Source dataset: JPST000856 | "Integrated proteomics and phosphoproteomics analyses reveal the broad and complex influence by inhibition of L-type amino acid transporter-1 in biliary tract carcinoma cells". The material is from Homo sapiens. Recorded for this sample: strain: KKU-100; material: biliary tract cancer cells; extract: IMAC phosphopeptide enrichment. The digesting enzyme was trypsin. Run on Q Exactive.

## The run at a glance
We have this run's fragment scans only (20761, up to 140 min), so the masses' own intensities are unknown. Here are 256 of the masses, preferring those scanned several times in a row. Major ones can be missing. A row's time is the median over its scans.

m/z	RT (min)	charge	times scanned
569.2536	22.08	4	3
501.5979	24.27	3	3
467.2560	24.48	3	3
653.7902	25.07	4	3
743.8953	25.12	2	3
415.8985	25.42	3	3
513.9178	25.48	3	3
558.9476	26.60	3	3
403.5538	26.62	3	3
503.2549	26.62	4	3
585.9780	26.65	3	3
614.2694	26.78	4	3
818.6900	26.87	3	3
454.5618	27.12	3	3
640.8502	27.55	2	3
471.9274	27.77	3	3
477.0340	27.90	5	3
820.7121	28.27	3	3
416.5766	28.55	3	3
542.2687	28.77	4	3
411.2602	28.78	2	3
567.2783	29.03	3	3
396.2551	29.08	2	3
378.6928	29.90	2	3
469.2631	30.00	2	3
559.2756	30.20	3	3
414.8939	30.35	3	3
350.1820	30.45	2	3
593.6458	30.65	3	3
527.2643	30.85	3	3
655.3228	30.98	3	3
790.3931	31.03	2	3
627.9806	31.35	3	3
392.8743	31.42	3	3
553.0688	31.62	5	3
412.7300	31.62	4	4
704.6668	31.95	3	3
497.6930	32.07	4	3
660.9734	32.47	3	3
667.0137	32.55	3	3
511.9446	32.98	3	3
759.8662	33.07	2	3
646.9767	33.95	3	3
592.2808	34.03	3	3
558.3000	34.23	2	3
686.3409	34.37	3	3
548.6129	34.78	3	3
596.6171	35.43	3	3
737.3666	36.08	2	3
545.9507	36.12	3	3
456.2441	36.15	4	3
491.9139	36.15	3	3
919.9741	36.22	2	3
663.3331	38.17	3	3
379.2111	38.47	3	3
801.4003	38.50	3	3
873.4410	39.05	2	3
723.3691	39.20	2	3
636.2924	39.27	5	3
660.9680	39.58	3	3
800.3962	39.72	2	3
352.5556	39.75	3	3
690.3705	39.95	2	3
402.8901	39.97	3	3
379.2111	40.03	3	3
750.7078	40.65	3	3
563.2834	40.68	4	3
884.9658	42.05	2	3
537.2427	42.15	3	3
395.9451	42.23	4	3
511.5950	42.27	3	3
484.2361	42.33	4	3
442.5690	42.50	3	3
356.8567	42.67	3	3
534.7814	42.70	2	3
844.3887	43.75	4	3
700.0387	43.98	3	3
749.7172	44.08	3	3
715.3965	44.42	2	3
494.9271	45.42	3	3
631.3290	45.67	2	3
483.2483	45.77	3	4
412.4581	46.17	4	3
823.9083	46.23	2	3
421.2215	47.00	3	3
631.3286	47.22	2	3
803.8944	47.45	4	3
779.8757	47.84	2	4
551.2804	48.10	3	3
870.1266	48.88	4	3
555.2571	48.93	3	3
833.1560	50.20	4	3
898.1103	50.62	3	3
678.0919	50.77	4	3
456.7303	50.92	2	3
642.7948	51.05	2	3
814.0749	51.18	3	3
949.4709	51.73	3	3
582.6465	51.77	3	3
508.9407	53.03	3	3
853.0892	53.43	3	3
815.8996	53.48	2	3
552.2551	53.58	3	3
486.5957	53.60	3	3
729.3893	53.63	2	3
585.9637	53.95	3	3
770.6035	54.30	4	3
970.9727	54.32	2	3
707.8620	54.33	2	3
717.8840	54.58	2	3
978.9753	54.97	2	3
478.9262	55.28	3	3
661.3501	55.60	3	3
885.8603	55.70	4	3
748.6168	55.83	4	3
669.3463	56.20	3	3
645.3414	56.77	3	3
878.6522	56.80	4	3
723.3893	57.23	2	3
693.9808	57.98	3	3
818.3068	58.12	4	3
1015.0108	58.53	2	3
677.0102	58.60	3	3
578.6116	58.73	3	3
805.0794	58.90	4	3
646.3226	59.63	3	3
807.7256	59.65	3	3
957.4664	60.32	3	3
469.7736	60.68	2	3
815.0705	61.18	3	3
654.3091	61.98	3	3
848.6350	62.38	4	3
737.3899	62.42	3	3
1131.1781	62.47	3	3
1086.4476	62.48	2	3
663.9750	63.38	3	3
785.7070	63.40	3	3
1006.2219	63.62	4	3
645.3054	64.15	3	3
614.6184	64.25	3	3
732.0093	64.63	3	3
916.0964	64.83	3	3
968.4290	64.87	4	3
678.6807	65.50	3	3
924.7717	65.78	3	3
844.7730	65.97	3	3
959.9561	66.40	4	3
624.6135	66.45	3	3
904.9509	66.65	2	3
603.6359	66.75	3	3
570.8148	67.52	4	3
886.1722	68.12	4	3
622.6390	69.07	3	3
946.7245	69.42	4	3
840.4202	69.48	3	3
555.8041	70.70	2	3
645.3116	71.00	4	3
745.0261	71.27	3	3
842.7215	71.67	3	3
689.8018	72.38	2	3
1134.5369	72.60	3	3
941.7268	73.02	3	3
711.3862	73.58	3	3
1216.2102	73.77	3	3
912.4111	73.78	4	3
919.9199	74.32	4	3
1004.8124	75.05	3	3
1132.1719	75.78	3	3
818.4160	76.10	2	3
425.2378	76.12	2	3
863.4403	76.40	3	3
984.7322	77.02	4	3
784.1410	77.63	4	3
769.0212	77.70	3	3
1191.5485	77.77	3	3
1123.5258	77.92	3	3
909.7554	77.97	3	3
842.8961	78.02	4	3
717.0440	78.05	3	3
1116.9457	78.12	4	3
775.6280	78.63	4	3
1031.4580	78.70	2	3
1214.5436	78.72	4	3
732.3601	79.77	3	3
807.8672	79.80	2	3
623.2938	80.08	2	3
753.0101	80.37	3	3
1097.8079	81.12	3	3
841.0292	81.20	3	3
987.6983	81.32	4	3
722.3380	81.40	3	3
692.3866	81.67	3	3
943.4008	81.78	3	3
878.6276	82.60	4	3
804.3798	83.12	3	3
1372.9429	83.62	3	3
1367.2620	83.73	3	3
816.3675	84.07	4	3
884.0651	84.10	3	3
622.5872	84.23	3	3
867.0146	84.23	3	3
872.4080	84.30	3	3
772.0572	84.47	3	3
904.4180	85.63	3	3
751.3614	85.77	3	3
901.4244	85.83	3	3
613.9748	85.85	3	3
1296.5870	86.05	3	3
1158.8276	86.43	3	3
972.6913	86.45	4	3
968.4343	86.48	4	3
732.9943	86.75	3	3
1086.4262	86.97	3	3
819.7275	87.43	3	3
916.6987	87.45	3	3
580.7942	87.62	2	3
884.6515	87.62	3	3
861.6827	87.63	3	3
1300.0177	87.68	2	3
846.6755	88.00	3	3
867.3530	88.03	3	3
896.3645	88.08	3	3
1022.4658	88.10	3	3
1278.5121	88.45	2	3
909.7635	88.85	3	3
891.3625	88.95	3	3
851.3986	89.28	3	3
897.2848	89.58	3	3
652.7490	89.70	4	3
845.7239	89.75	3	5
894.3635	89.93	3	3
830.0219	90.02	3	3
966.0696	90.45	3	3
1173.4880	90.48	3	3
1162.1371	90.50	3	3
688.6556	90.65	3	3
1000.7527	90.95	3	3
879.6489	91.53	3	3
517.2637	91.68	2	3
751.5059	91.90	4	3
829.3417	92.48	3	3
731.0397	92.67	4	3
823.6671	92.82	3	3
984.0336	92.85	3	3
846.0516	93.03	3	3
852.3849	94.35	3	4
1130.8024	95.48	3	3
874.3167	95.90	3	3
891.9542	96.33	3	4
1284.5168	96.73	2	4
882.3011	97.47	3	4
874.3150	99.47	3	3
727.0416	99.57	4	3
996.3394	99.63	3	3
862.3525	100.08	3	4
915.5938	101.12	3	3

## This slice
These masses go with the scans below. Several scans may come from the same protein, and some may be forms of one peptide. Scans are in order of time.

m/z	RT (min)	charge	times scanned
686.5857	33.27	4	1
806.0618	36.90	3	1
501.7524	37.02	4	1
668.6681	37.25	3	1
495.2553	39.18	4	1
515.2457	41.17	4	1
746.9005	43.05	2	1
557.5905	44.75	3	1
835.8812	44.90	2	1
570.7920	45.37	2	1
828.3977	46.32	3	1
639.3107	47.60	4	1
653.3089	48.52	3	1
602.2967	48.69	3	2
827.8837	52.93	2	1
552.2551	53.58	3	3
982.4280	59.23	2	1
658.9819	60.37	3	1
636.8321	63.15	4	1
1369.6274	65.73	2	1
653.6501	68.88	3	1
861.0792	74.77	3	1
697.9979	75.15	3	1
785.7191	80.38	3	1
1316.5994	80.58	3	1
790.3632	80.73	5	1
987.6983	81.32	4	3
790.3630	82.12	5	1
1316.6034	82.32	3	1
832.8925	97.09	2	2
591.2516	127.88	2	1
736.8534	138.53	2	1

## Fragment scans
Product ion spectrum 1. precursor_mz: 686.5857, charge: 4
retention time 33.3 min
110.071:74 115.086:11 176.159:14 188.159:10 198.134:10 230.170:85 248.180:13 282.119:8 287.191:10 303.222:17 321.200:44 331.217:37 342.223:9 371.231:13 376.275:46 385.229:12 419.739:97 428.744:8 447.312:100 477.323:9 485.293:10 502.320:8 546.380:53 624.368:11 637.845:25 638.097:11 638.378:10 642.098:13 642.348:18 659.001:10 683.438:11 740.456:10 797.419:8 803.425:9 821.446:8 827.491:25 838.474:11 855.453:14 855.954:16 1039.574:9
Ranking:
- (tmt)-TPGRQS(ph)PGPGHRS(ph)PDSGHVAK(tmt) - 99%
Source protein: Axin-1 (AXIN1, O15169)
Peak annotations: y2 (447.31); b6-H3PO4++ (419.74); cleaved tag (230.17); Imm-H (110.07); y3 (546.38); y1 (376.28); b4++ (321.20); b1 (331.22); y6 (827.49); b11-H3PO4++ (642.35); a1 (303.22); y15-H3PO4++ 13C (855.95); y15-H3PO4++ (855.45); b5++ (385.23); y4 (683.44); b4-NH3 (624.37); b6-H3PO4 (838.47); b3 (485.29); y5 (740.46); y8 (1039.57); y4++ (342.22); internal SGH (282.12)

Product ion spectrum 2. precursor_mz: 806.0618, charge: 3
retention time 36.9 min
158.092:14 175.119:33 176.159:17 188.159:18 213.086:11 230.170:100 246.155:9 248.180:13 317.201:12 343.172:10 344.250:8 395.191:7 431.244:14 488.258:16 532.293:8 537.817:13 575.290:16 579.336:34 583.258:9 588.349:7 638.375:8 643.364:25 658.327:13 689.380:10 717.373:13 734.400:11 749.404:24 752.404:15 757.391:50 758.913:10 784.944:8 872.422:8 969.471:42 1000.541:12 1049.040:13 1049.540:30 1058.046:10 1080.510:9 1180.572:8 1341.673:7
Ranking:
- (tmt)-SNTGQK(tmt)T(ph)QPDVM(ox)SQNAR - 99%
Source protein: Serine/threonine-protein kinase SMG1 (SMG1, Q96Q15)
Peak annotations: cleaved tag (230.17); y7-CH4SO (757.39); y9-CH4SO (969.47); b7-H3PO4++ (579.34); y1 (175.12); b8-H3PO4++ (643.36); b10-H3PO4++ (749.40); y4 (488.26); y5 (575.29); y1-NH3 (158.09); b2 (431.24); y6-CH4SO (658.33); b6++ (537.82); b5 (717.37); b1 (317.20); y3-NH3 (343.17); a5 (689.38); y2 (246.16); y8-CH4SO (872.42); b3 (532.29)

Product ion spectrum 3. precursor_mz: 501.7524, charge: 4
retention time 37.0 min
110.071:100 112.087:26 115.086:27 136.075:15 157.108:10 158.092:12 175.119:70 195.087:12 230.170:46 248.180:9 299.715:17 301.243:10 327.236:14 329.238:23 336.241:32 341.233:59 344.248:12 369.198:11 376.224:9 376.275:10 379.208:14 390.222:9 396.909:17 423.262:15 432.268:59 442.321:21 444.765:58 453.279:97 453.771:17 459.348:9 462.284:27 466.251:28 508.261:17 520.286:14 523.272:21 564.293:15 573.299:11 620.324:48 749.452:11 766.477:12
Ranking:
- (tmt)-VLRT(ph)PGRQS(ph)PGPGHR - 99%
Source protein: Axin-1 (AXIN1, O15169)
Peak annotations: Imm-H (110.07); y1 (175.12); b4-H3PO4++ (341.23); y6 (620.32); cleaved tag (230.17); y4 (466.25); Imm-R-NH3 (112.09); b1 (329.24); b2 (442.32); y5 (523.27); b3++ (299.72); y11-H3PO4++ (564.29); internal GH (195.09); y1-NH3 (158.09); y3 (369.20); a1 (301.24); y1-H2O (157.11); b4++ (390.22)

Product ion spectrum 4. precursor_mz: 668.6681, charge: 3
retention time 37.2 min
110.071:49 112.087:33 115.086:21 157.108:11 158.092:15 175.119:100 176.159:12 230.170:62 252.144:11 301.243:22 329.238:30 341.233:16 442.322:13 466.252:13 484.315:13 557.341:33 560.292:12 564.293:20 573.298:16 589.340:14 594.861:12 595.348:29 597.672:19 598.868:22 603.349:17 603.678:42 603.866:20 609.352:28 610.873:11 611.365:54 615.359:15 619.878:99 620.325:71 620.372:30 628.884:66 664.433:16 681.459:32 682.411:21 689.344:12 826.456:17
Same neutral mass as scan 3, in a different charge state and at about the same time. Shared peaks include scan 3's b1, b2, y1, y4 and y6.
Ranking:
- (tmt)-VLRT(ph)PGRQS(ph)PGPGHR - 99%
Source protein: Axin-1 (AXIN1, O15169)
Peak annotations: y1 (175.12); y6 (620.33); cleaved tag (230.17); Imm-H (110.07); Imm-R-NH3 (112.09); b4-H3PO4 (681.46); b1 (329.24); a1 (301.24); y11-H3PO4++ (564.29); b4-H3PO4++ (341.23); y1-NH3 (158.09); b2 (442.32); y4 (466.25); y7-H3PO4 (689.34); y1-H2O (157.11)

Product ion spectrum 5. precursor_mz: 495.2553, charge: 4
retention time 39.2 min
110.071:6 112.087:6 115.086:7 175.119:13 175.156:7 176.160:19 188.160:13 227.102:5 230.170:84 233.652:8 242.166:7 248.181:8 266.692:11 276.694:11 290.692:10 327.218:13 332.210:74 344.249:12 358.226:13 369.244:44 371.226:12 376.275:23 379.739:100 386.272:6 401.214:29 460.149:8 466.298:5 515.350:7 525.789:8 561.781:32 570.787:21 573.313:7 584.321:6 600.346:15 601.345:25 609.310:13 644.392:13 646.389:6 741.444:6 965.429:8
Ranking:
- (tmt)-RPPT(ph)PC(cam)SDPERK(tmt) - 99%
Source protein: HIRA-interacting protein 3 (HIRIP3, Q9BW71)
Peak annotations: y4++ (379.74); cleaved tag (230.17); b4-H3PO4++ (332.21); b8-H3PO4++ (561.78); y1 (376.28); y8++ (609.31); y3-NH3 (644.39); y4-NH3++ (371.23); y2++ (266.69); b3++ (290.69); b2-NH3++ (233.65); internal PC(cam)SD (460.15); y2-NH3 (515.35); b2++ (242.17); y4-NH3 (741.44); b1 (386.27); Imm-R-NH3 (112.09); internal PE (227.10); b2-NH3 (466.30)

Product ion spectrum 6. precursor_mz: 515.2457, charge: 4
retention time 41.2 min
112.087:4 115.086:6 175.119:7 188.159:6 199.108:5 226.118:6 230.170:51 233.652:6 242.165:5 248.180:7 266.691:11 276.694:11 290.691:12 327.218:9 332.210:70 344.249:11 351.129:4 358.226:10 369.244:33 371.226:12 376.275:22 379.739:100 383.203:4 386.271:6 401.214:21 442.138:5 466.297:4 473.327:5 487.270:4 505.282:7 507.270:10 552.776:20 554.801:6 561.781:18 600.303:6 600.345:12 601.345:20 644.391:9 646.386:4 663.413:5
Relative to scan 5, this peptide measures about 79.96 Da heavier. Shared peaks include scan 5's b1, b2++, b3++, y1, y2++ and y4++.
Ranking:
- (tmt)-RPPT(ph)PC(cam)S(ph)DPERK(tmt) - 99%
Source protein: HIRA-interacting protein 3 (HIRIP3, Q9BW71)
Peak annotations: y4++ (379.74); b4-H3PO4++ (332.21); cleaved tag (230.17); y1 (376.28); b3++ (290.69); y4-NH3++ (371.23); y2++ (266.69); y3-NH3 (644.39); b2-NH3++ (233.65); b1 (386.27); y8-H3PO4++ (600.30); b4-H3PO4 (663.41); b2++ (242.17); Imm-R-NH3 (112.09); internal PER (383.20); b2-NH3 (466.30)

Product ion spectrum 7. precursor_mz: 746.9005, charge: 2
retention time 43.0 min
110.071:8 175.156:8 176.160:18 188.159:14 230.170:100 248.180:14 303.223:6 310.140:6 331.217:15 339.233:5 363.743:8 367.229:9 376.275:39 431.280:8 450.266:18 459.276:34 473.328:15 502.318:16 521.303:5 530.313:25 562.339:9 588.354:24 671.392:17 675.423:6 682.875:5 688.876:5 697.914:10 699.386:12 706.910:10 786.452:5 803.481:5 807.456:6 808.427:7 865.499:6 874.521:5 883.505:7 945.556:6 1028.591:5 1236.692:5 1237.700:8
Ranking:
- (tmt)-HT(ph)AAQLGEK(tmt) - 99%
Source protein: Solute carrier family 12 member 2 (SLC12A2, P55011)
Peak annotations: cleaved tag (230.17); y1 (376.28); b2-H3PO4 (450.27); prec-H3PO4++ (697.91); b1 (367.23); y3 (562.34); Imm-H (110.07); y4 (675.42); y7 (945.56); y8-H3PO4 (1028.59); y6 (874.52); b3-H3PO4 (521.30); a1 (339.23); y5-NH3 (786.45); y5 (803.48)

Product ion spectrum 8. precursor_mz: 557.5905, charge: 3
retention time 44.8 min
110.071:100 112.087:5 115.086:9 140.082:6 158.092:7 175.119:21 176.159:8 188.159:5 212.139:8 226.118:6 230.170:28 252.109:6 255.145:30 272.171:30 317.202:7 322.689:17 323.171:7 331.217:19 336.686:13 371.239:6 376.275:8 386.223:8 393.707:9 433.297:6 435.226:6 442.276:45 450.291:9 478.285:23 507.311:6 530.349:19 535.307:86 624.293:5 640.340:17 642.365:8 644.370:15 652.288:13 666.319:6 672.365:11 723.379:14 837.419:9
Ranking:
- (tmt)-TFGHNT(ph)M(ox)DAVPR - 99%
Source protein: Solute carrier family 12 member 2 (SLC12A2, P55011)
Peak annotations: Imm-H (110.07); b3 (535.31); y4 (442.28); y2-NH3 (255.15); y2 (272.17); cleaved tag (230.17); b2 (478.29); y1 (175.12); b1 (331.22); y6-CH4SO (640.34); a4 (644.37); b4++ (336.69); b4 (672.37); a2 (450.29); b5++ (393.71); y1-NH3 (158.09); a3 (507.31); b6-H3PO4++ (435.23); y3 (371.24); internal HN (252.11); Imm-R-NH3 (112.09)

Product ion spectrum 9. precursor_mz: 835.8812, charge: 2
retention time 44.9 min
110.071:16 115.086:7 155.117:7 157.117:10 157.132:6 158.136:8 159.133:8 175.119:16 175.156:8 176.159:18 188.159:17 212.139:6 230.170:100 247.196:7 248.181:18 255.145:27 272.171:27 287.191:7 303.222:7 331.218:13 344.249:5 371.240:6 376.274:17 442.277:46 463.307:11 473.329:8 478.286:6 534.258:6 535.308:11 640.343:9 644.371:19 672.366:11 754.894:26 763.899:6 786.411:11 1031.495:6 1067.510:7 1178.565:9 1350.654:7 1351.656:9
Same neutral mass as scan 8, in a different charge state and at about the same time. Shared peaks include that scan's b1, b2, b3, b4, y1, y2, y3 and y4.
Ranking:
- (tmt)-TFGHNT(ph)M(ox)DAVPR - 99%
Source protein: Solute carrier family 12 member 2 (SLC12A2, P55011)
Peak annotations: cleaved tag (230.17); y4 (442.28); y2-NH3 (255.15); y2 (272.17); a4 (644.37); Imm-H (110.07); y1 (175.12); b1 (331.22); b5 (786.41); b4 (672.37); b3 (535.31); y6-CH4SO (640.34); a1 (303.22); y3 (371.24); b2 (478.29)

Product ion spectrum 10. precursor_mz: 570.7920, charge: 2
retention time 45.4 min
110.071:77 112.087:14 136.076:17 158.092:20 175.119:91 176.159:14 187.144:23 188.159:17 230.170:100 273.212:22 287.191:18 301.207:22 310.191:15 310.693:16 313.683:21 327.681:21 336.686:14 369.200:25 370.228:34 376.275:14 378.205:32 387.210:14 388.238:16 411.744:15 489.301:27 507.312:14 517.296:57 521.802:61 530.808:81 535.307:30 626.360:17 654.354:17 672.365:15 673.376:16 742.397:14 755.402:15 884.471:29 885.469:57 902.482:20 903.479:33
Ranking:
- (tmt)-ASFHT(ph)IR - 70%
- (tmt)-AS(ph)FHTIR - 30%
The peaks do not settle the modification site.
Source protein: ELL-associated factor 1 (EAF1, Q96JC9)
Peak annotations (top candidate): cleaved tag (230.17); y1 (175.12); Imm-H (110.07); prec-H3PO4++ (521.80); b3-H2O (517.30); b2-H2O (370.23); b5-H3PO4++ (378.21); b3 (535.31); b1 (301.21); a1 (273.21); b4-H2O++ (327.68); y1-NH3 (158.09); b4-H2O (654.35); b2 (388.24); b4 (672.37); b5-H3PO4 (755.40); Imm-R-NH3 (112.09); y6-H3PO4 (742.40); b4++ (336.69); a3 (507.31)

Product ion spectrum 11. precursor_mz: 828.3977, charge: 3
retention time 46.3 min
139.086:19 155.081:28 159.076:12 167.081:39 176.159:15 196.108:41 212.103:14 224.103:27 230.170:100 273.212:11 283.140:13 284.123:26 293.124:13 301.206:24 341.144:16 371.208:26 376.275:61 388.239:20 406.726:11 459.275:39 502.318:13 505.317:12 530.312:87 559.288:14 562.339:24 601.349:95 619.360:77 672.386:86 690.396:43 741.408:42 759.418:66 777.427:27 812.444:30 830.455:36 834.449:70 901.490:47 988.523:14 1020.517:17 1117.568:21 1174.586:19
Ranking:
- (tmt)-ASAAAASAASGS(ph)PGPGEGSAGGEK(tmt) - 98%
Source protein: Transcription intermediary factor 1-beta (TRIM28, Q13263)
Peak annotations: cleaved tag (230.17); b5 (601.35); b4 (530.31); b6 (672.39); y4 (619.36); y7 (834.45); b7 (759.42); y1 (376.28); b9 (901.49); y5 (690.40); b7-H2O (741.41); b3 (459.28); b8 (830.46); b8-H2O (812.44); internal PG (155.08); y6 (777.43); internal PGE (284.12); y3 (562.34); b1 (301.21); y10 (1117.57); b2 (388.24); y11 (1174.59); y9 (1020.52); internal GPGE (341.14); b10 (988.52); y10++ (559.29); internal GPG (212.10); a4 (502.32); y2 (505.32); internal SA (159.08); a1 (273.21)

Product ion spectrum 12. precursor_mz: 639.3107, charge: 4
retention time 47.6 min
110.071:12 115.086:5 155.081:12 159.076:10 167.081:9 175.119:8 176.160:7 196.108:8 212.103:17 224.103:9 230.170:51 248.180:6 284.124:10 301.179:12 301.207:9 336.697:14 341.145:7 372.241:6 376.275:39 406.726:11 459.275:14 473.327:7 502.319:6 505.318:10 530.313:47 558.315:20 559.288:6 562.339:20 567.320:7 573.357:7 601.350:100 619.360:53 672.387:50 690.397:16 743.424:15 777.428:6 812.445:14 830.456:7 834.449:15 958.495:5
Against scan 11, this peptide measures about 71.04 Da heavier. Recurring here: scan 11's y1, y2, y3, y4, y5, y6, y7 and y10++. Moved by the same mass: that scan's b2 to 459.28 (b3 here), b3 to 530.31 (b4 here), b4 to 601.35 (b5 here), b5 to 672.39 (b6 here), b6 to 743.42 (b7 here).
Ranking:
- (tmt)-AASAAAASAASGS(ph)PGPGEGSAGGEK(tmt) - 65%
- (tmt)-AASAAAASAAS(ph)GSPGPGEGSAGGEK(tmt) - 20%
- (tmt)-AASAAAAS(ph)AASGSPGPGEGSAGGEK(tmt) - 10%
The peaks do not settle the modification site.
Source protein: Transcription intermediary factor 1-beta (TRIM28, Q13263)
Peak annotations (top candidate): b5 (601.35); y4 (619.36); cleaved tag (230.17); b6 (672.39); b4 (530.31); y1 (376.28); y3 (562.34); internal GPG (212.10); y5 (690.40); y7 (834.45); b7 (743.42); y5-H2O++ (336.70); b3 (459.28); b8-H2O (812.45); y4-H2O++ (301.18); internal PG (155.08); y2 (505.32); internal AS (159.08); internal PGE (284.12); b1 (301.21); b8 (830.46); a5 (573.36); internal GPGE (341.15); y6 (777.43); a4 (502.32); y10++ (559.29); b2 (372.24)

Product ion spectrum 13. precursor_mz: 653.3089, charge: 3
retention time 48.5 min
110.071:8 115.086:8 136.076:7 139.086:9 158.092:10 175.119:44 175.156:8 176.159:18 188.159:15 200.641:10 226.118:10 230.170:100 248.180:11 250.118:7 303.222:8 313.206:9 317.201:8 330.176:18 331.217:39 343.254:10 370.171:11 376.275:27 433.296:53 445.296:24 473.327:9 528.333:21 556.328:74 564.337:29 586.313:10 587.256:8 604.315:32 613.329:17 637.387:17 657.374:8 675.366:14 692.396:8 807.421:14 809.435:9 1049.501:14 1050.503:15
Ranking:
- (tmt)-TPQPSS(ph)PM(ox)DQMGK(tmt) - 75%
- (tmt)-TPQPS(ph)SPM(ox)DQMGK(tmt) - 25%
The peaks do not settle the modification site.
Source protein: AT-rich interactive domain-containing protein 1A (ARID1A, O14497)
Peak annotations (top candidate): cleaved tag (230.17); b3 (556.33); y2 (433.30); b1 (331.22); y3 (564.34); y1 (376.28); a3 (528.33); y4-NH3 (675.37); y5 (807.42); b6-H3PO4 (809.44); y4 (692.40); a1 (303.22)

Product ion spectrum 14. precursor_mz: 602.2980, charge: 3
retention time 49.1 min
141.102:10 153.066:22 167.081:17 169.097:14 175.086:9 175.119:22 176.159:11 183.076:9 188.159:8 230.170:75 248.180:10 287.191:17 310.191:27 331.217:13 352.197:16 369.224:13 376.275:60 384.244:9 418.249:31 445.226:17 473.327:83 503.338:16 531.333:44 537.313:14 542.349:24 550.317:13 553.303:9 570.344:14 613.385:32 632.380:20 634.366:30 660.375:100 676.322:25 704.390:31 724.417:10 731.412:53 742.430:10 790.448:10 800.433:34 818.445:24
Ranking:
- (tmt)-TSLEASM(ox)EAS(ph)PK(tmt) - 99%
Source protein: MAP7 domain-containing protein 3 (MAP7D3, Q8IWC1)
Peak annotations: b4 (660.38); y2 (473.33); cleaved tag (230.17); y1 (376.28); b5 (731.41); b3 (531.33); b6-H2O (800.43); y4-H3PO4 (613.39); b2 (418.25); b6 (818.45); y3-H3PO4 (542.35); a4 (632.38); a3 (503.34); b1 (331.22); y5-H3PO4 (742.43); a6 (790.45)

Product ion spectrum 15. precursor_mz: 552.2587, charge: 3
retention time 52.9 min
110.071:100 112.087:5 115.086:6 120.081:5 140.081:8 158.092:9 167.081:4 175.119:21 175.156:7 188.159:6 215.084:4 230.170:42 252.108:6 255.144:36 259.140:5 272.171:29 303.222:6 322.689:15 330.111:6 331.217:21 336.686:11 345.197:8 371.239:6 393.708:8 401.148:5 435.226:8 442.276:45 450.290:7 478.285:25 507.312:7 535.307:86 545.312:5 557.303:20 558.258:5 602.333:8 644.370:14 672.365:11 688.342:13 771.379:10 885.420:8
Relative to scan 9, the neutral mass is about 15.99 Da lighter. Recurring here: scan 9's b1, b2, b3, b4, y1, y2, y3 and y4.
Ranking:
- (tmt)-TFGHNT(ph)MDAVPR - 99%
Source protein: Solute carrier family 12 member 2 (SLC12A2, P55011)
Peak annotations: Imm-H (110.07); b3 (535.31); y4 (442.28); cleaved tag (230.17); y2-NH3 (255.14); y2 (272.17); b2 (478.29); b1 (331.22); y1 (175.12); y5 (557.30); a4 (644.37); y6 (688.34); b4 (672.37); b4++ (336.69); y7-H3PO4 (771.38); y1-NH3 (158.09); b6-H3PO4++ (435.23); y8-H3PO4 (885.42); b5++ (393.71); a2 (450.29); a3 (507.31); internal HN (252.11); y3 (371.24); a1 (303.22); Imm-F (120.08); b8-H3PO4++ (558.26); Imm-R-NH3 (112.09)

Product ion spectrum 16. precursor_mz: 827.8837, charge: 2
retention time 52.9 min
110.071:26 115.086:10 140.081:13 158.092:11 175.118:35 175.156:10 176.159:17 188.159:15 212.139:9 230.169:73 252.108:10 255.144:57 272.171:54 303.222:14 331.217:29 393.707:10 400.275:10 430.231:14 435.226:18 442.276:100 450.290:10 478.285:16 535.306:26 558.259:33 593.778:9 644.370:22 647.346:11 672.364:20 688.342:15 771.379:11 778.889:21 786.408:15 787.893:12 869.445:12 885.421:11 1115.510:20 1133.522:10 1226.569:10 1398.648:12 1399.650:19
Same neutral mass as scan 15, at another charge and at about the same time. Shared peaks include that scan's b1, b2, b3, b4, y1, y2, y4 and y6.
Ranking:
- (tmt)-TFGHNT(ph)MDAVPR - 99%
Source protein: Solute carrier family 12 member 2 (SLC12A2, P55011)
Peak annotations: y4 (442.28); cleaved tag (230.17); y2-NH3 (255.14); y2 (272.17); y1 (175.12); b8-H3PO4++ (558.26); b1 (331.22); Imm-H (110.07); b3 (535.31); a4 (644.37); prec-H3PO4++ (778.89); b4 (672.36); b8-H3PO4 (1115.51); b6-H3PO4++ (435.23); b2 (478.29); b5 (786.41); y6 (688.34); a1 (303.22); b6-H3PO4 (869.45); y1-NH3 (158.09); y8-H3PO4 (885.42); y7-H3PO4 (771.38); a2 (450.29); internal HN (252.11); y11-H3PO4 (1226.57); b9-H3PO4++ (593.78)

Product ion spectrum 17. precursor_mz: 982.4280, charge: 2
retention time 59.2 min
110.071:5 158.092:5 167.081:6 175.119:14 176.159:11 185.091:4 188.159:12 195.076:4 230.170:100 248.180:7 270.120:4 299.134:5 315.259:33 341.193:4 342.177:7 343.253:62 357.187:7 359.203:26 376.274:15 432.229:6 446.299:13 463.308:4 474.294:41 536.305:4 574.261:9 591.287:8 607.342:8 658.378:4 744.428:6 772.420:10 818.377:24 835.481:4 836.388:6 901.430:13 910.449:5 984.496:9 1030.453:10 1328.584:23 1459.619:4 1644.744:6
Ranking:
- (tmt)-LMPSNPDSGM(ox)YS(ph)PSR - 95%
Source protein: AT-rich interactive domain-containing protein 1A (ARID1A, O14497)
Peak annotations: cleaved tag (230.17); b1 (343.25); b2 (474.29); a1 (315.26); y3 (359.20); y1 (175.12); a2 (446.30); b5 (772.42); b7 (984.50); y5-H3PO4 (591.29); y3-NH3 (342.18); internal PS-H2O (167.08); a5 (744.43); y1-NH3 (158.09); internal PSN (299.13); b4 (658.38); y3-H2O (341.19); internal PS (185.09)

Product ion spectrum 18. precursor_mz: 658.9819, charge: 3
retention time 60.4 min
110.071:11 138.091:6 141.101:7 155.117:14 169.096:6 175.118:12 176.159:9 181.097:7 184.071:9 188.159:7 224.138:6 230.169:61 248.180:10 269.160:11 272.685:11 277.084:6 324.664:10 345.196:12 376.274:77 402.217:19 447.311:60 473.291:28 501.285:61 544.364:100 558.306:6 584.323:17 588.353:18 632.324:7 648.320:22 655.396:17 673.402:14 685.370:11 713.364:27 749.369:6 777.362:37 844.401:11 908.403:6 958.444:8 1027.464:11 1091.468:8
Ranking:
- (tmt)-DGVM(ox)EMNS(ph)IEPAK(tmt) - 99%
Source protein: Solute carrier family 2, facilitated glucose transporter member 3 (SLC2A3, P11169)
Peak annotations: y3 (544.36); y1 (376.27); cleaved tag (230.17); b3 (501.29); y2 (447.31); b5 (777.36); a3 (473.29); b5-CH4SO (713.36); b4 (648.32); b2 (402.22); y4-H2O (655.40); b4-CH4SO (584.32); y4 (673.40); b1 (345.20); y3++ (272.69); b6-CH4SO (844.40); b8-H3PO4 (1091.47); b7-CH4SO (958.44); internal PA-CO (141.10); a5 (749.37); internal M(ox)E (277.08); internal PA (169.10); b6 (908.40)

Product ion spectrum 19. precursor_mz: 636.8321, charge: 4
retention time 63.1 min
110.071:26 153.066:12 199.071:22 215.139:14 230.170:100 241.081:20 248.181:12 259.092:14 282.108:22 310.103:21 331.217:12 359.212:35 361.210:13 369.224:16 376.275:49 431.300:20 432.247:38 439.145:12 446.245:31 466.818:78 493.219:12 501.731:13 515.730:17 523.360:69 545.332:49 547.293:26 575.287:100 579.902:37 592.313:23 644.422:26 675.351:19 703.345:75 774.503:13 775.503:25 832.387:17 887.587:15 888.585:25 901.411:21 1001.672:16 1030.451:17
Ranking:
- (tmt)-ESEQES(ph)EEEILAQK(tmt)K(tmt) - 99%
Source protein: HIRA-interacting protein 3 (HIRIP3, Q9BW71)
Peak annotations: cleaved tag (230.17); b3 (575.29); y4++ (466.82); b4 (703.35); y5++ (523.36); y1 (376.28); y6++ (579.90); b1 (359.21); b2 (446.25); a3 (547.29); y7++ (644.42); b6-H3PO4 (901.41); internal EE-H2O (241.08); y3++ (431.30); a4 (675.35); b7-H3PO4 (1030.45); b5 (832.39); internal EE (259.09); a1 (331.22)

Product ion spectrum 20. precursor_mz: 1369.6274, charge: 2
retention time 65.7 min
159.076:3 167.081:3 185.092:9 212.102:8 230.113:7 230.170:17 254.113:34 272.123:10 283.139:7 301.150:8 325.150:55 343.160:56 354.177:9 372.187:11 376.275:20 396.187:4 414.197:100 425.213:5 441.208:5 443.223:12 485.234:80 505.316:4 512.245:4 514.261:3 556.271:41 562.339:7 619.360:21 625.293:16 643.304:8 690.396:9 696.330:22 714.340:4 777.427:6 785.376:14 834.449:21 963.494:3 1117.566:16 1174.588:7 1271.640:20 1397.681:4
Compared with scan 11, the neutral mass is about 255.07 Da heavier. The peaks in common include scan 11's y2, y3, y4, y5, y6, y7, y10 and y11. Shifted by that mass: that scan's b1 to 556.27 (b7 here), b2 to 643.30 (b8 here), b3 to 714.34 (b9 here), b4 to 785.38 (b10 here).
Ranking:
- (ac)-AASAAAASAAAASAASGS(ph)PGPGEGSAGGEK(tmt) - 95%
Source protein: Transcription intermediary factor 1-beta (TRIM28, Q13263)
Peak annotations: b5 (414.20); b6 (485.23); b4 (343.16); b4-H2O (325.15); b7 (556.27); b3-H2O (254.11); b9-H2O (696.33); y7 (834.45); y4 (619.36); y1 (376.28); y12 (1271.64); cleaved tag (230.17); b8-H2O (625.29); y10 (1117.57); b10 (785.38); b3 (272.12); y5 (690.40); b2 (185.09); b8 (643.30); internal ASAA (301.15); internal GPG (212.10); y3 (562.34); internal ASA (230.11); y11 (1174.59); y6 (777.43); y14-H3PO4 (1397.68); y2 (505.32); b5-H2O (396.19); b9 (714.34); y8 (963.49); internal AS (159.08); b2-H2O (167.08)

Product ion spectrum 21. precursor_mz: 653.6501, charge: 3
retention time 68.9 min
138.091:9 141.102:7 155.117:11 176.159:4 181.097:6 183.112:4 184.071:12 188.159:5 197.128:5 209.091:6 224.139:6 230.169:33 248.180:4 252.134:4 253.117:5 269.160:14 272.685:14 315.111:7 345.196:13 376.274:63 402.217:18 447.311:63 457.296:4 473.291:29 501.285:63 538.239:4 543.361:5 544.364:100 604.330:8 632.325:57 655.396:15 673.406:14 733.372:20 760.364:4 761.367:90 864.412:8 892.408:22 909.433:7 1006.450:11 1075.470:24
Relative to scan 18, this peptide measures about 16.00 Da lighter. The peaks in common include that scan's b1, b2, b3, y1, y2, y3, y3++ and y4. Shifted by that mass: that scan's b4 to 632.33, b5 to 761.37, b6 to 892.41.
Ranking:
- (tmt)-DGVMEMNS(ph)IEPAK(tmt) - 99%
Source protein: Solute carrier family 2, facilitated glucose transporter member 3 (SLC2A3, P11169)
Peak annotations: y3 (544.36); b5 (761.37); y1 (376.27); b3 (501.29); y2 (447.31); b4 (632.33); cleaved tag (230.17); a3 (473.29); b8-H3PO4 (1075.47); b6 (892.41); a5 (733.37); b2 (402.22); y4-H2O (655.40); y3++ (272.69); y4 (673.41); b1 (345.20); b7 (1006.45); a6 (864.41); a4 (604.33)

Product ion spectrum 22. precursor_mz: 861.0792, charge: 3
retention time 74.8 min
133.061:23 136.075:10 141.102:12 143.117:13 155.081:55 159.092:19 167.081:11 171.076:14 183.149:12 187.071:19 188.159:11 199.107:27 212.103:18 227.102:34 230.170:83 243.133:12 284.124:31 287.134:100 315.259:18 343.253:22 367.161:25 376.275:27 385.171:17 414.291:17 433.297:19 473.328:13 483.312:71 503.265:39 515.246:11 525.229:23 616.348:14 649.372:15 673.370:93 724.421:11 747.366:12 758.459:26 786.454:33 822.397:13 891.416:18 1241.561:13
Ranking:
- (tmt)-LAS(ph)PSGSTSSGLEVVAPEGTSAPGGG - 90%
Source protein: Transcription intermediary factor 1-beta (TRIM28, Q13263)
Peak annotations: y4 (287.13); cleaved tag (230.17); b3-H3PO4 (483.31); internal PEG (284.12); y2 (133.06); b1 (343.25); internal PGG (212.10); b7-H2O (891.42); a1 (315.26); internal PEGT (385.17); b2 (414.29); b6 (822.40); b11 (1241.56); b5-H2O (747.37); b6-H3PO4 (724.42)

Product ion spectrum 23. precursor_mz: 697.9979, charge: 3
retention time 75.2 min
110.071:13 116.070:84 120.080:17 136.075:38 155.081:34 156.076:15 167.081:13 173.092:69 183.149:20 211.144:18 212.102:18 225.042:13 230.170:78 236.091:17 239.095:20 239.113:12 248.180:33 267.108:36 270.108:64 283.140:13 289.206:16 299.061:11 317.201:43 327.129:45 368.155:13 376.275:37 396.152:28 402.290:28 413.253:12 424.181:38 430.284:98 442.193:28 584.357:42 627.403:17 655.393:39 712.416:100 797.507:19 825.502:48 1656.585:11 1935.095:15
Ranking:
- (tmt)-SLPGAGLSS(ph)QELSGGPGDGP - 45%
- (tmt)-SLPGAGLS(ph)SQELSGGPGDGP - 40%
The peaks do not settle the modification site.
Source protein: Transcription intermediary factor 1-beta (TRIM28, Q13263)
Peak annotations (top candidate): b6 (712.42); b2 (430.28); y1 (116.07); cleaved tag (230.17); y2 (173.09); y3-H2O (270.11); b7 (825.50); y4-H2O (327.13); b1 (317.20); b4 (584.36); b5 (655.39); y5-H2O (424.18); y2-H2O (155.08); y5 (442.19); a2 (402.29); internal LP-CO (183.15); a7 (797.51); internal LP (211.14); internal GGP (212.10); a5 (627.40); a1 (289.21); internal PGAG (283.14)

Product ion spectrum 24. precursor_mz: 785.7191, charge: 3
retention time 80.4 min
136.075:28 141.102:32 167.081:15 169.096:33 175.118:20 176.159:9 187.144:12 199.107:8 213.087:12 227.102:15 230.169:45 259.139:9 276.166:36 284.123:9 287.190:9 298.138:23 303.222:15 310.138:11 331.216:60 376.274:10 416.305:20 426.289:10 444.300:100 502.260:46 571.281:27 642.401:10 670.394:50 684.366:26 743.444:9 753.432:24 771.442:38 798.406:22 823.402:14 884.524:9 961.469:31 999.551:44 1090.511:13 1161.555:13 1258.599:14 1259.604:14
Ranking:
- (tmt)-TLPETLDPAEYNIS(ph)PETR - 99%
Source protein: NADH dehydrogenase [ubiquinone] 1 beta subcomplex subunit 4 (NDUFB4, O95168)
Peak annotations: b2 (444.30); b1 (331.22); b4 (670.39); y4 (502.26); cleaved tag (230.17); b7 (999.55); b5 (771.44); y2 (276.17); internal PA (169.10); internal PA-CO (141.10); y8-H3PO4 (961.47); Imm-Y (136.08); y5-H3PO4 (571.28); y6-H3PO4 (684.37); b5-H2O (753.43); internal PAE (298.14); y7-H3PO4 (798.41); a2 (416.31); y1 (175.12); internal PE (227.10); a1 (303.22); y11-H3PO4 13C (1259.60); y11-H3PO4 (1258.60); y9-H3PO4 (1090.51); y10-H3PO4 (1161.56); internal DP (213.09); b2-H2O (426.29); a4 (642.40); a5 (743.44); internal DPA (284.12); y2-NH3 (259.14); b6 (884.52); internal PE-CO (199.11)

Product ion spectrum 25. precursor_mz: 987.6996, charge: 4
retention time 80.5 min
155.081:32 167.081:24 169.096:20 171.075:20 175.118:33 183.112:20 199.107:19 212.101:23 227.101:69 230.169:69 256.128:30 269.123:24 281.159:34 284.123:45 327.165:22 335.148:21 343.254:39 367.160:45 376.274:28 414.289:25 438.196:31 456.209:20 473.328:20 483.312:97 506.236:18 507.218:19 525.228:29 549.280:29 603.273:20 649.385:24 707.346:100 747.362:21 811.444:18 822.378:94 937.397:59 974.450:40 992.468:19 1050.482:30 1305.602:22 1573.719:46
Ranking:
- (tmt)-LAS(ph)PSGSTSS(ph)GLEVVAPEGTSAPGGGPGTLDDSATIC(cam)R - 20%
- (tmt)-LAS(ph)PSGSTS(ph)SGLEVVAPEGTSAPGGGPGTLDDSATIC(cam)R - 15%
- (tmt)-LAS(ph)PSGST(ph)SSGLEVVAPEGTSAPGGGPGTLDDSATIC(cam)R - 15%
- (tmt)-LAS(ph)PSGSTSSGLEVVAPEGTS(ph)APGGGPGTLDDSATIC(cam)R - 10%
The peaks do not settle the modification site.
Source protein: Transcription intermediary factor 1-beta (TRIM28, Q13263), if the peptide is right
Peak annotations (top candidate): y6 (707.35); b3-H3PO4 (483.31); y7 (822.38); cleaved tag (230.17); internal PE (227.10); y8 (937.40); y16 (1573.72); internal PEG (284.12); b1 (343.25); y1 (175.12); internal PG (155.08); internal SAP (256.13); y9 (1050.48); y4 (549.28); b2 (414.29); internal PGGG (269.12); internal PGG (212.10); y12 (1305.60); y2 (335.15); b5-H2O (747.36); internal AP (169.10); internal PE-CO (199.11); b8-H2O (992.47); b7-H3PO4 (811.44)

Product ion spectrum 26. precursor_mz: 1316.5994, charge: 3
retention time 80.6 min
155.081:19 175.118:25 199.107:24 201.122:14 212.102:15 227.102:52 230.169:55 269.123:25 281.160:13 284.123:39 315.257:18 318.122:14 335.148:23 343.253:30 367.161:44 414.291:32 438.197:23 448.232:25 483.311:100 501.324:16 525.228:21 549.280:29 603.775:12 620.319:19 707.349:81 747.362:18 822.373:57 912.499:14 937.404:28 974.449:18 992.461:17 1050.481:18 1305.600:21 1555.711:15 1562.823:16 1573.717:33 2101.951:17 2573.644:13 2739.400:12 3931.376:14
Ranking:
- (tmt)-LAS(ph)PSGSTSSGLEVVAPEGTS(ph)APGGGPGTLDDSATIC(cam)R - 25%
- (tmt)-LAS(ph)PSGSTSS(ph)GLEVVAPEGTSAPGGGPGTLDDSATIC(cam)R - 15%
- (tmt)-LAS(ph)PSGSTSSGLEVVAPEGT(ph)SAPGGGPGTLDDSATIC(cam)R - 15%
- (tmt)-LAS(ph)PSGSTS(ph)SGLEVVAPEGTSAPGGGPGTLDDSATIC(cam)R - 10%
The peaks do not settle the modification site.
Source protein: Transcription intermediary factor 1-beta (TRIM28, Q13263), if the peptide is right
Peak annotations (top candidate): b3-H3PO4 (483.31); y6 (707.35); y7 (822.37); cleaved tag (230.17); internal PE (227.10); internal PEG (284.12); y16 (1573.72); b2 (414.29); b1 (343.25); y4 (549.28); y8 (937.40); internal PGGG (269.12); y3 (448.23); y1 (175.12); internal PE-CO (199.11); y2 (335.15); y12 (1305.60); y5 (620.32); internal PG (155.08); b5-H2O (747.36); y9 (1050.48); a1 (315.26); b8-H2O (992.46); y16-H2O (1555.71); internal PGG (212.10); b8-H3PO4 (912.50); y2-NH3 (318.12)

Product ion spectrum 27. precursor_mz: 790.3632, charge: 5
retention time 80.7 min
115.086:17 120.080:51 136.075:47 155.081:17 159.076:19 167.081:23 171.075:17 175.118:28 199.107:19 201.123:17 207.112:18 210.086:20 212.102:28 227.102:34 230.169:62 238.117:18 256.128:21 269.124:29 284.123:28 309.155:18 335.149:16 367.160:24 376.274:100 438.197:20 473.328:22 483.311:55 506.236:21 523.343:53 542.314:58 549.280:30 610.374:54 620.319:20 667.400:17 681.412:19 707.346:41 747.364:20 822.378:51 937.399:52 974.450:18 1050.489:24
Ranking:
- (tmt)-LAS(ph)PSGS(ph)TSSGLEVVAPEGTSAPGGGPGTLDDSATIC(cam)R - 15%
- (tmt)-LAS(ph)PSGSTSSGLEVVAPEGTS(ph)APGGGPGTLDDSATIC(cam)R - 15%
- (tmt)-LAS(ph)PSGSTSS(ph)GLEVVAPEGTSAPGGGPGTLDDSATIC(cam)R - 15%
- (tmt)-LAS(ph)PSGSTS(ph)SGLEVVAPEGTSAPGGGPGTLDDSATIC(cam)R - 10%
The peaks do not settle the modification site.
Source protein: Transcription intermediary factor 1-beta (TRIM28, Q13263), if the peptide is right
Peak annotations (top candidate): cleaved tag (230.17); b3-H3PO4 (483.31); y8 (937.40); y7 (822.38); y6 (707.35); y4 (549.28); internal PGGG (269.12); internal PGG (212.10); y1 (175.12); internal PEG (284.12); y9 (1050.49); internal SAP (256.13); y5 (620.32); b5-H2O (747.36); internal SAP-H2O (238.12); b5-H3PO4 (667.40); y2 (335.15)

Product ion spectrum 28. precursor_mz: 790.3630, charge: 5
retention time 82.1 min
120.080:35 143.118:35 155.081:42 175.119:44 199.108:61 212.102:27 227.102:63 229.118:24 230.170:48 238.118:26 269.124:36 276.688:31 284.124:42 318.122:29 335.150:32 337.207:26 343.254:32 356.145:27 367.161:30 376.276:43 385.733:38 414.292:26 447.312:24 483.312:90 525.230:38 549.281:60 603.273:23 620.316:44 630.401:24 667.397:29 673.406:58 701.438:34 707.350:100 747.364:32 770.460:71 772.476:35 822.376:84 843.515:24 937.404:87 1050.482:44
Ranking:
- (tmt)-LAS(ph)PSGS(ph)TSSGLEVVAPEGTSAPGGGPGTLDDSATIC(cam)R - 25%
- (tmt)-LAS(ph)PSGSTSS(ph)GLEVVAPEGTSAPGGGPGTLDDSATIC(cam)R - 20%
- (tmt)-LAS(ph)PSGSTS(ph)SGLEVVAPEGTSAPGGGPGTLDDSATIC(cam)R - 15%
- (tmt)-LAS(ph)PSGST(ph)SSGLEVVAPEGTSAPGGGPGTLDDSATIC(cam)R - 10%
The peaks do not settle the modification site.
Source protein: Transcription intermediary factor 1-beta (TRIM28, Q13263), if the peptide is right
Peak annotations (top candidate): y6 (707.35); b3-H3PO4 (483.31); y8 (937.40); y7 (822.38); internal PE (227.10); internal PE-CO (199.11); y4 (549.28); cleaved tag (230.17); y5 (620.32); y9 (1050.48); y1 (175.12); internal PG (155.08); internal PEG (284.12); internal PGGG (269.12); b1 (343.25); y2 (335.15); b5-H2O (747.36); b5-H3PO4 (667.40); y2-NH3 (318.12); internal PGG (212.10); b2 (414.29); internal EV (229.12)

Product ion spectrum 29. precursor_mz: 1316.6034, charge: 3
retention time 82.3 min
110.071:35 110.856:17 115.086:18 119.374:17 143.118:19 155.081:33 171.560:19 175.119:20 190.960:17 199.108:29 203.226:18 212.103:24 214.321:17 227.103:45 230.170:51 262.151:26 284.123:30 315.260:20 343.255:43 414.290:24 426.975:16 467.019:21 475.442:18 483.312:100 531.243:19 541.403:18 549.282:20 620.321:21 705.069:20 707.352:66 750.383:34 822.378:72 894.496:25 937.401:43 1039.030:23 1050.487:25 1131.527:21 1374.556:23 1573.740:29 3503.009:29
Ranking:
- (tmt)-LAS(ph)PSGSTSSGLEVVAPEGTS(ph)APGGGPGTLDDSATIC(cam)R - 25%
- (tmt)-LAS(ph)PSGSTSSGLEVVAPEGT(ph)SAPGGGPGTLDDSATIC(cam)R - 15%
- (tmt)-LAS(ph)PSGSTSS(ph)GLEVVAPEGTSAPGGGPGTLDDSATIC(cam)R - 10%
- (tmt)-LAS(ph)PSGSTS(ph)SGLEVVAPEGTSAPGGGPGTLDDSATIC(cam)R - 10%
The peaks do not settle the modification site.
Source protein: Transcription intermediary factor 1-beta (TRIM28, Q13263), if the peptide is right
Peak annotations (top candidate): b3-H3PO4 (483.31); y7 (822.38); y6 (707.35); cleaved tag (230.17); internal PE (227.10); y8 (937.40); b1 (343.26); internal PG (155.08); internal PEG (284.12); internal PE-CO (199.11); y16 (1573.74); y9 (1050.49); b2 (414.29); internal PGG (212.10); y5 (620.32); y1 (175.12); a1 (315.26); y4 (549.28)

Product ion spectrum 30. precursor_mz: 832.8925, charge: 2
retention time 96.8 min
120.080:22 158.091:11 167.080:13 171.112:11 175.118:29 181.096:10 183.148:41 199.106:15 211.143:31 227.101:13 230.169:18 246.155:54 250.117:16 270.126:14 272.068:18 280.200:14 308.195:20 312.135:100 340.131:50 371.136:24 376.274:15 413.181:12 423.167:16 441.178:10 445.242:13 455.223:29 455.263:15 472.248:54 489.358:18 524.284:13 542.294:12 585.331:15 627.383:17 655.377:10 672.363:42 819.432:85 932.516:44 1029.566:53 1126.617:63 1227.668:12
Ranking:
- (ac)-MS(ph)PTPPLFSLPEAR - 95%
Source protein: THO complex subunit 1 (THOC1, Q96FV9)
Peak annotations: y7 (819.43); y10 (1126.62); y4 (472.25); y2 (246.16); y9 (1029.57); b3-H3PO4 (340.13); y8 (932.52); y6 (672.36); internal PL-CO (183.15); internal PL (211.14); y1 (175.12); y4-NH3 (455.22); Imm-F (120.08); internal PPL (308.20); internal PT (199.11); internal PPLF (455.26); y5 (585.33); internal PLFS (445.24); internal PE (227.10); internal PPLFS (542.29); y11 (1227.67); y1-NH3 (158.09); internal PT-CO (171.11); internal PPLFSL (655.38); b4-H3PO4 (441.18); internal PT-H2O (181.10)

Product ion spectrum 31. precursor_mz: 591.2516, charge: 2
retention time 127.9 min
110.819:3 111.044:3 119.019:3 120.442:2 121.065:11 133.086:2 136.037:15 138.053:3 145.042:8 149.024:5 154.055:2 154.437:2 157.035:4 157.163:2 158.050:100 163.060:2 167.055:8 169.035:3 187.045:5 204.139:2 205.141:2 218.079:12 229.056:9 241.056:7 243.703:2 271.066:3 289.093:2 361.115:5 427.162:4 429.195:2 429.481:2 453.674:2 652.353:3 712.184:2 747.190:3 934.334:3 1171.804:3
Ranking: unknown

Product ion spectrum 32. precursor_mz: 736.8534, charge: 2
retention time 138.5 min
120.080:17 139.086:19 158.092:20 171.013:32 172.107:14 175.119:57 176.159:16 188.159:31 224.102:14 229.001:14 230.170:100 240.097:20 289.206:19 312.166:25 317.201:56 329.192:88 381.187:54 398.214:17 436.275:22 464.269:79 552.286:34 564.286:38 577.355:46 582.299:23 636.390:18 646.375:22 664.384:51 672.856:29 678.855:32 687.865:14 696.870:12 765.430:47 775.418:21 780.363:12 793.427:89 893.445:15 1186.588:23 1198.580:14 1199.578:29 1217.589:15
Ranking:
- (tmt)-SFLSEPSS(ph)PGR - 90%
- (tmt)-SFLSEPS(ph)SPGR - 5%
The peaks do not settle the modification site.
Source protein: Protein virilizer homolog (VIRMA, Q69YN4)
Peak annotations (top candidate): cleaved tag (230.17); b5 (793.43); y3 (329.19); b2 (464.27); y1 (175.12); b1 (317.20); b4 (664.38); a5 (765.43); b3 (577.36); y3-NH3 (312.17); y6-H3PO4 (582.30); b4-H2O (646.38); a2 (436.28); b5-H2O (775.42); y1-NH3 (158.09); a1 (289.21); a4 (636.39); y4-H3PO4 (398.21); Imm-F (120.08); prec-H3PO4++ (687.87)

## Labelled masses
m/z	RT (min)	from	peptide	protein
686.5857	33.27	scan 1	(tmt)-TPGRQS(ph)PGPGHRS(ph)PDSGHVAK(tmt)	AXIN1
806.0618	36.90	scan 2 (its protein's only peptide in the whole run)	(tmt)-SNTGQK(tmt)T(ph)QPDVM(ox)SQNAR	SMG1 (rests on one peptide)
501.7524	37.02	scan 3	(tmt)-VLRT(ph)PGRQS(ph)PGPGHR	AXIN1
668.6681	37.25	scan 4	(tmt)-VLRT(ph)PGRQS(ph)PGPGHR	AXIN1
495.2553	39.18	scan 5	(tmt)-RPPT(ph)PC(cam)SDPERK(tmt)	HIRIP3
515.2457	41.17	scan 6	(tmt)-RPPT(ph)PC(cam)S(ph)DPERK(tmt)	HIRIP3
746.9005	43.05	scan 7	(tmt)-HT(ph)AAQLGEK(tmt)	SLC12A2
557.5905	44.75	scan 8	(tmt)-TFGHNT(ph)M(ox)DAVPR	SLC12A2
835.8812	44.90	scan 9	(tmt)-TFGHNT(ph)M(ox)DAVPR	SLC12A2
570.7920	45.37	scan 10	(tmt)-ASFHT(ph)IR (site uncertain)	EAF1
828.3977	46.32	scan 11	(tmt)-ASAAAASAASGS(ph)PGPGEGSAGGEK(tmt)	TRIM28
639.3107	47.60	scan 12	(tmt)-AASAAAASAASGS(ph)PGPGEGSAGGEK(tmt) (site uncertain)	TRIM28
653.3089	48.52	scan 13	(tmt)-TPQPSS(ph)PM(ox)DQMGK(tmt) (site uncertain)	ARID1A
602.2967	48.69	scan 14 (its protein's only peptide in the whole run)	(tmt)-TSLEASM(ox)EAS(ph)PK(tmt)	MAP7D3 (rests on one peptide)
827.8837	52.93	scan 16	(tmt)-TFGHNT(ph)MDAVPR	SLC12A2
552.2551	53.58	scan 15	(tmt)-TFGHNT(ph)MDAVPR	SLC12A2
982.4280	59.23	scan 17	(tmt)-LMPSNPDSGM(ox)YS(ph)PSR	ARID1A
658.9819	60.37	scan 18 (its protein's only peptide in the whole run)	(tmt)-DGVM(ox)EMNS(ph)IEPAK(tmt)	SLC2A3 (rests on one peptide)
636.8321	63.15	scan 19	(tmt)-ESEQES(ph)EEEILAQK(tmt)K(tmt)	HIRIP3
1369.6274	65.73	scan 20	(ac)-AASAAAASAAAASAASGS(ph)PGPGEGSAGGEK(tmt)	TRIM28
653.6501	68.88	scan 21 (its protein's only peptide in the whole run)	(tmt)-DGVMEMNS(ph)IEPAK(tmt)	SLC2A3 (rests on one peptide)
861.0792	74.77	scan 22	(tmt)-LAS(ph)PSGSTSSGLEVVAPEGTSAPGGG	TRIM28
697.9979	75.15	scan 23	(tmt)-SLPGAGLSS(ph)QELSGGPGDGP (site uncertain)	TRIM28
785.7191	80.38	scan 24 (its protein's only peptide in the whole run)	(tmt)-TLPETLDPAEYNIS(ph)PETR	NDUFB4 (rests on one peptide)
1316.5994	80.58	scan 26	(tmt)-LAS(ph)PSGSTSSGLEVVAPEGTS(ph)APGGGPGTLDDSATIC(cam)R (only a guess)	TRIM28, if the peptide is right
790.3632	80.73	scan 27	(tmt)-LAS(ph)PSGS(ph)TSSGLEVVAPEGTSAPGGGPGTLDDSATIC(cam)R (only a guess)	TRIM28, if the peptide is right
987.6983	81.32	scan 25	(tmt)-LAS(ph)PSGSTSS(ph)GLEVVAPEGTSAPGGGPGTLDDSATIC(cam)R (only a guess)	TRIM28, if the peptide is right
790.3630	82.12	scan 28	(tmt)-LAS(ph)PSGS(ph)TSSGLEVVAPEGTSAPGGGPGTLDDSATIC(cam)R (only a guess)	TRIM28, if the peptide is right
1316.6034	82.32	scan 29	(tmt)-LAS(ph)PSGSTSSGLEVVAPEGTS(ph)APGGGPGTLDDSATIC(cam)R (only a guess)	TRIM28, if the peptide is right
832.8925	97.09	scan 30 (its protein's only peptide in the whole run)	(ac)-MS(ph)PTPPLFSLPEAR	THOC1 (rests on one peptide)
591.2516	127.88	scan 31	no label	-
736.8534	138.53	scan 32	(tmt)-SFLSEPSS(ph)PGR (site uncertain)	VIRMA

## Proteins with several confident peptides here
- Scans 1, 3 and 4: 2 peptides of Axin-1 (AXIN1, O15169). These scans cover residues 478-501 of its 862 residues.
- Scans 5, 6 and 19: 2 peptides of HIRA-interacting protein 3 (HIRIP3, Q9BW71). These scans cover residues 81-92 and 222-236 of its 556 residues.
- Scans 7, 8, 9, 15 and 16: 2 peptides of Solute carrier family 12 member 2 (SLC12A2, P55011). These scans cover residues 212-223 and 229-237 of its 1212 residues.
- Scans 11, 12, 20, 22 and 23: 5 peptides of Transcription intermediary factor 1-beta (TRIM28, Q13263). These scans cover residues 2-31, 592-617 and 816-835 of its 835 residues. Scans 25, 26, 27, 28 and 29 may belong here too.
- Scans 13 and 17: 2 peptides of AT-rich interactive domain-containing protein 1A (ARID1A, O14497). These scans cover residues 377-389 and 1309-1323 of its 2285 residues.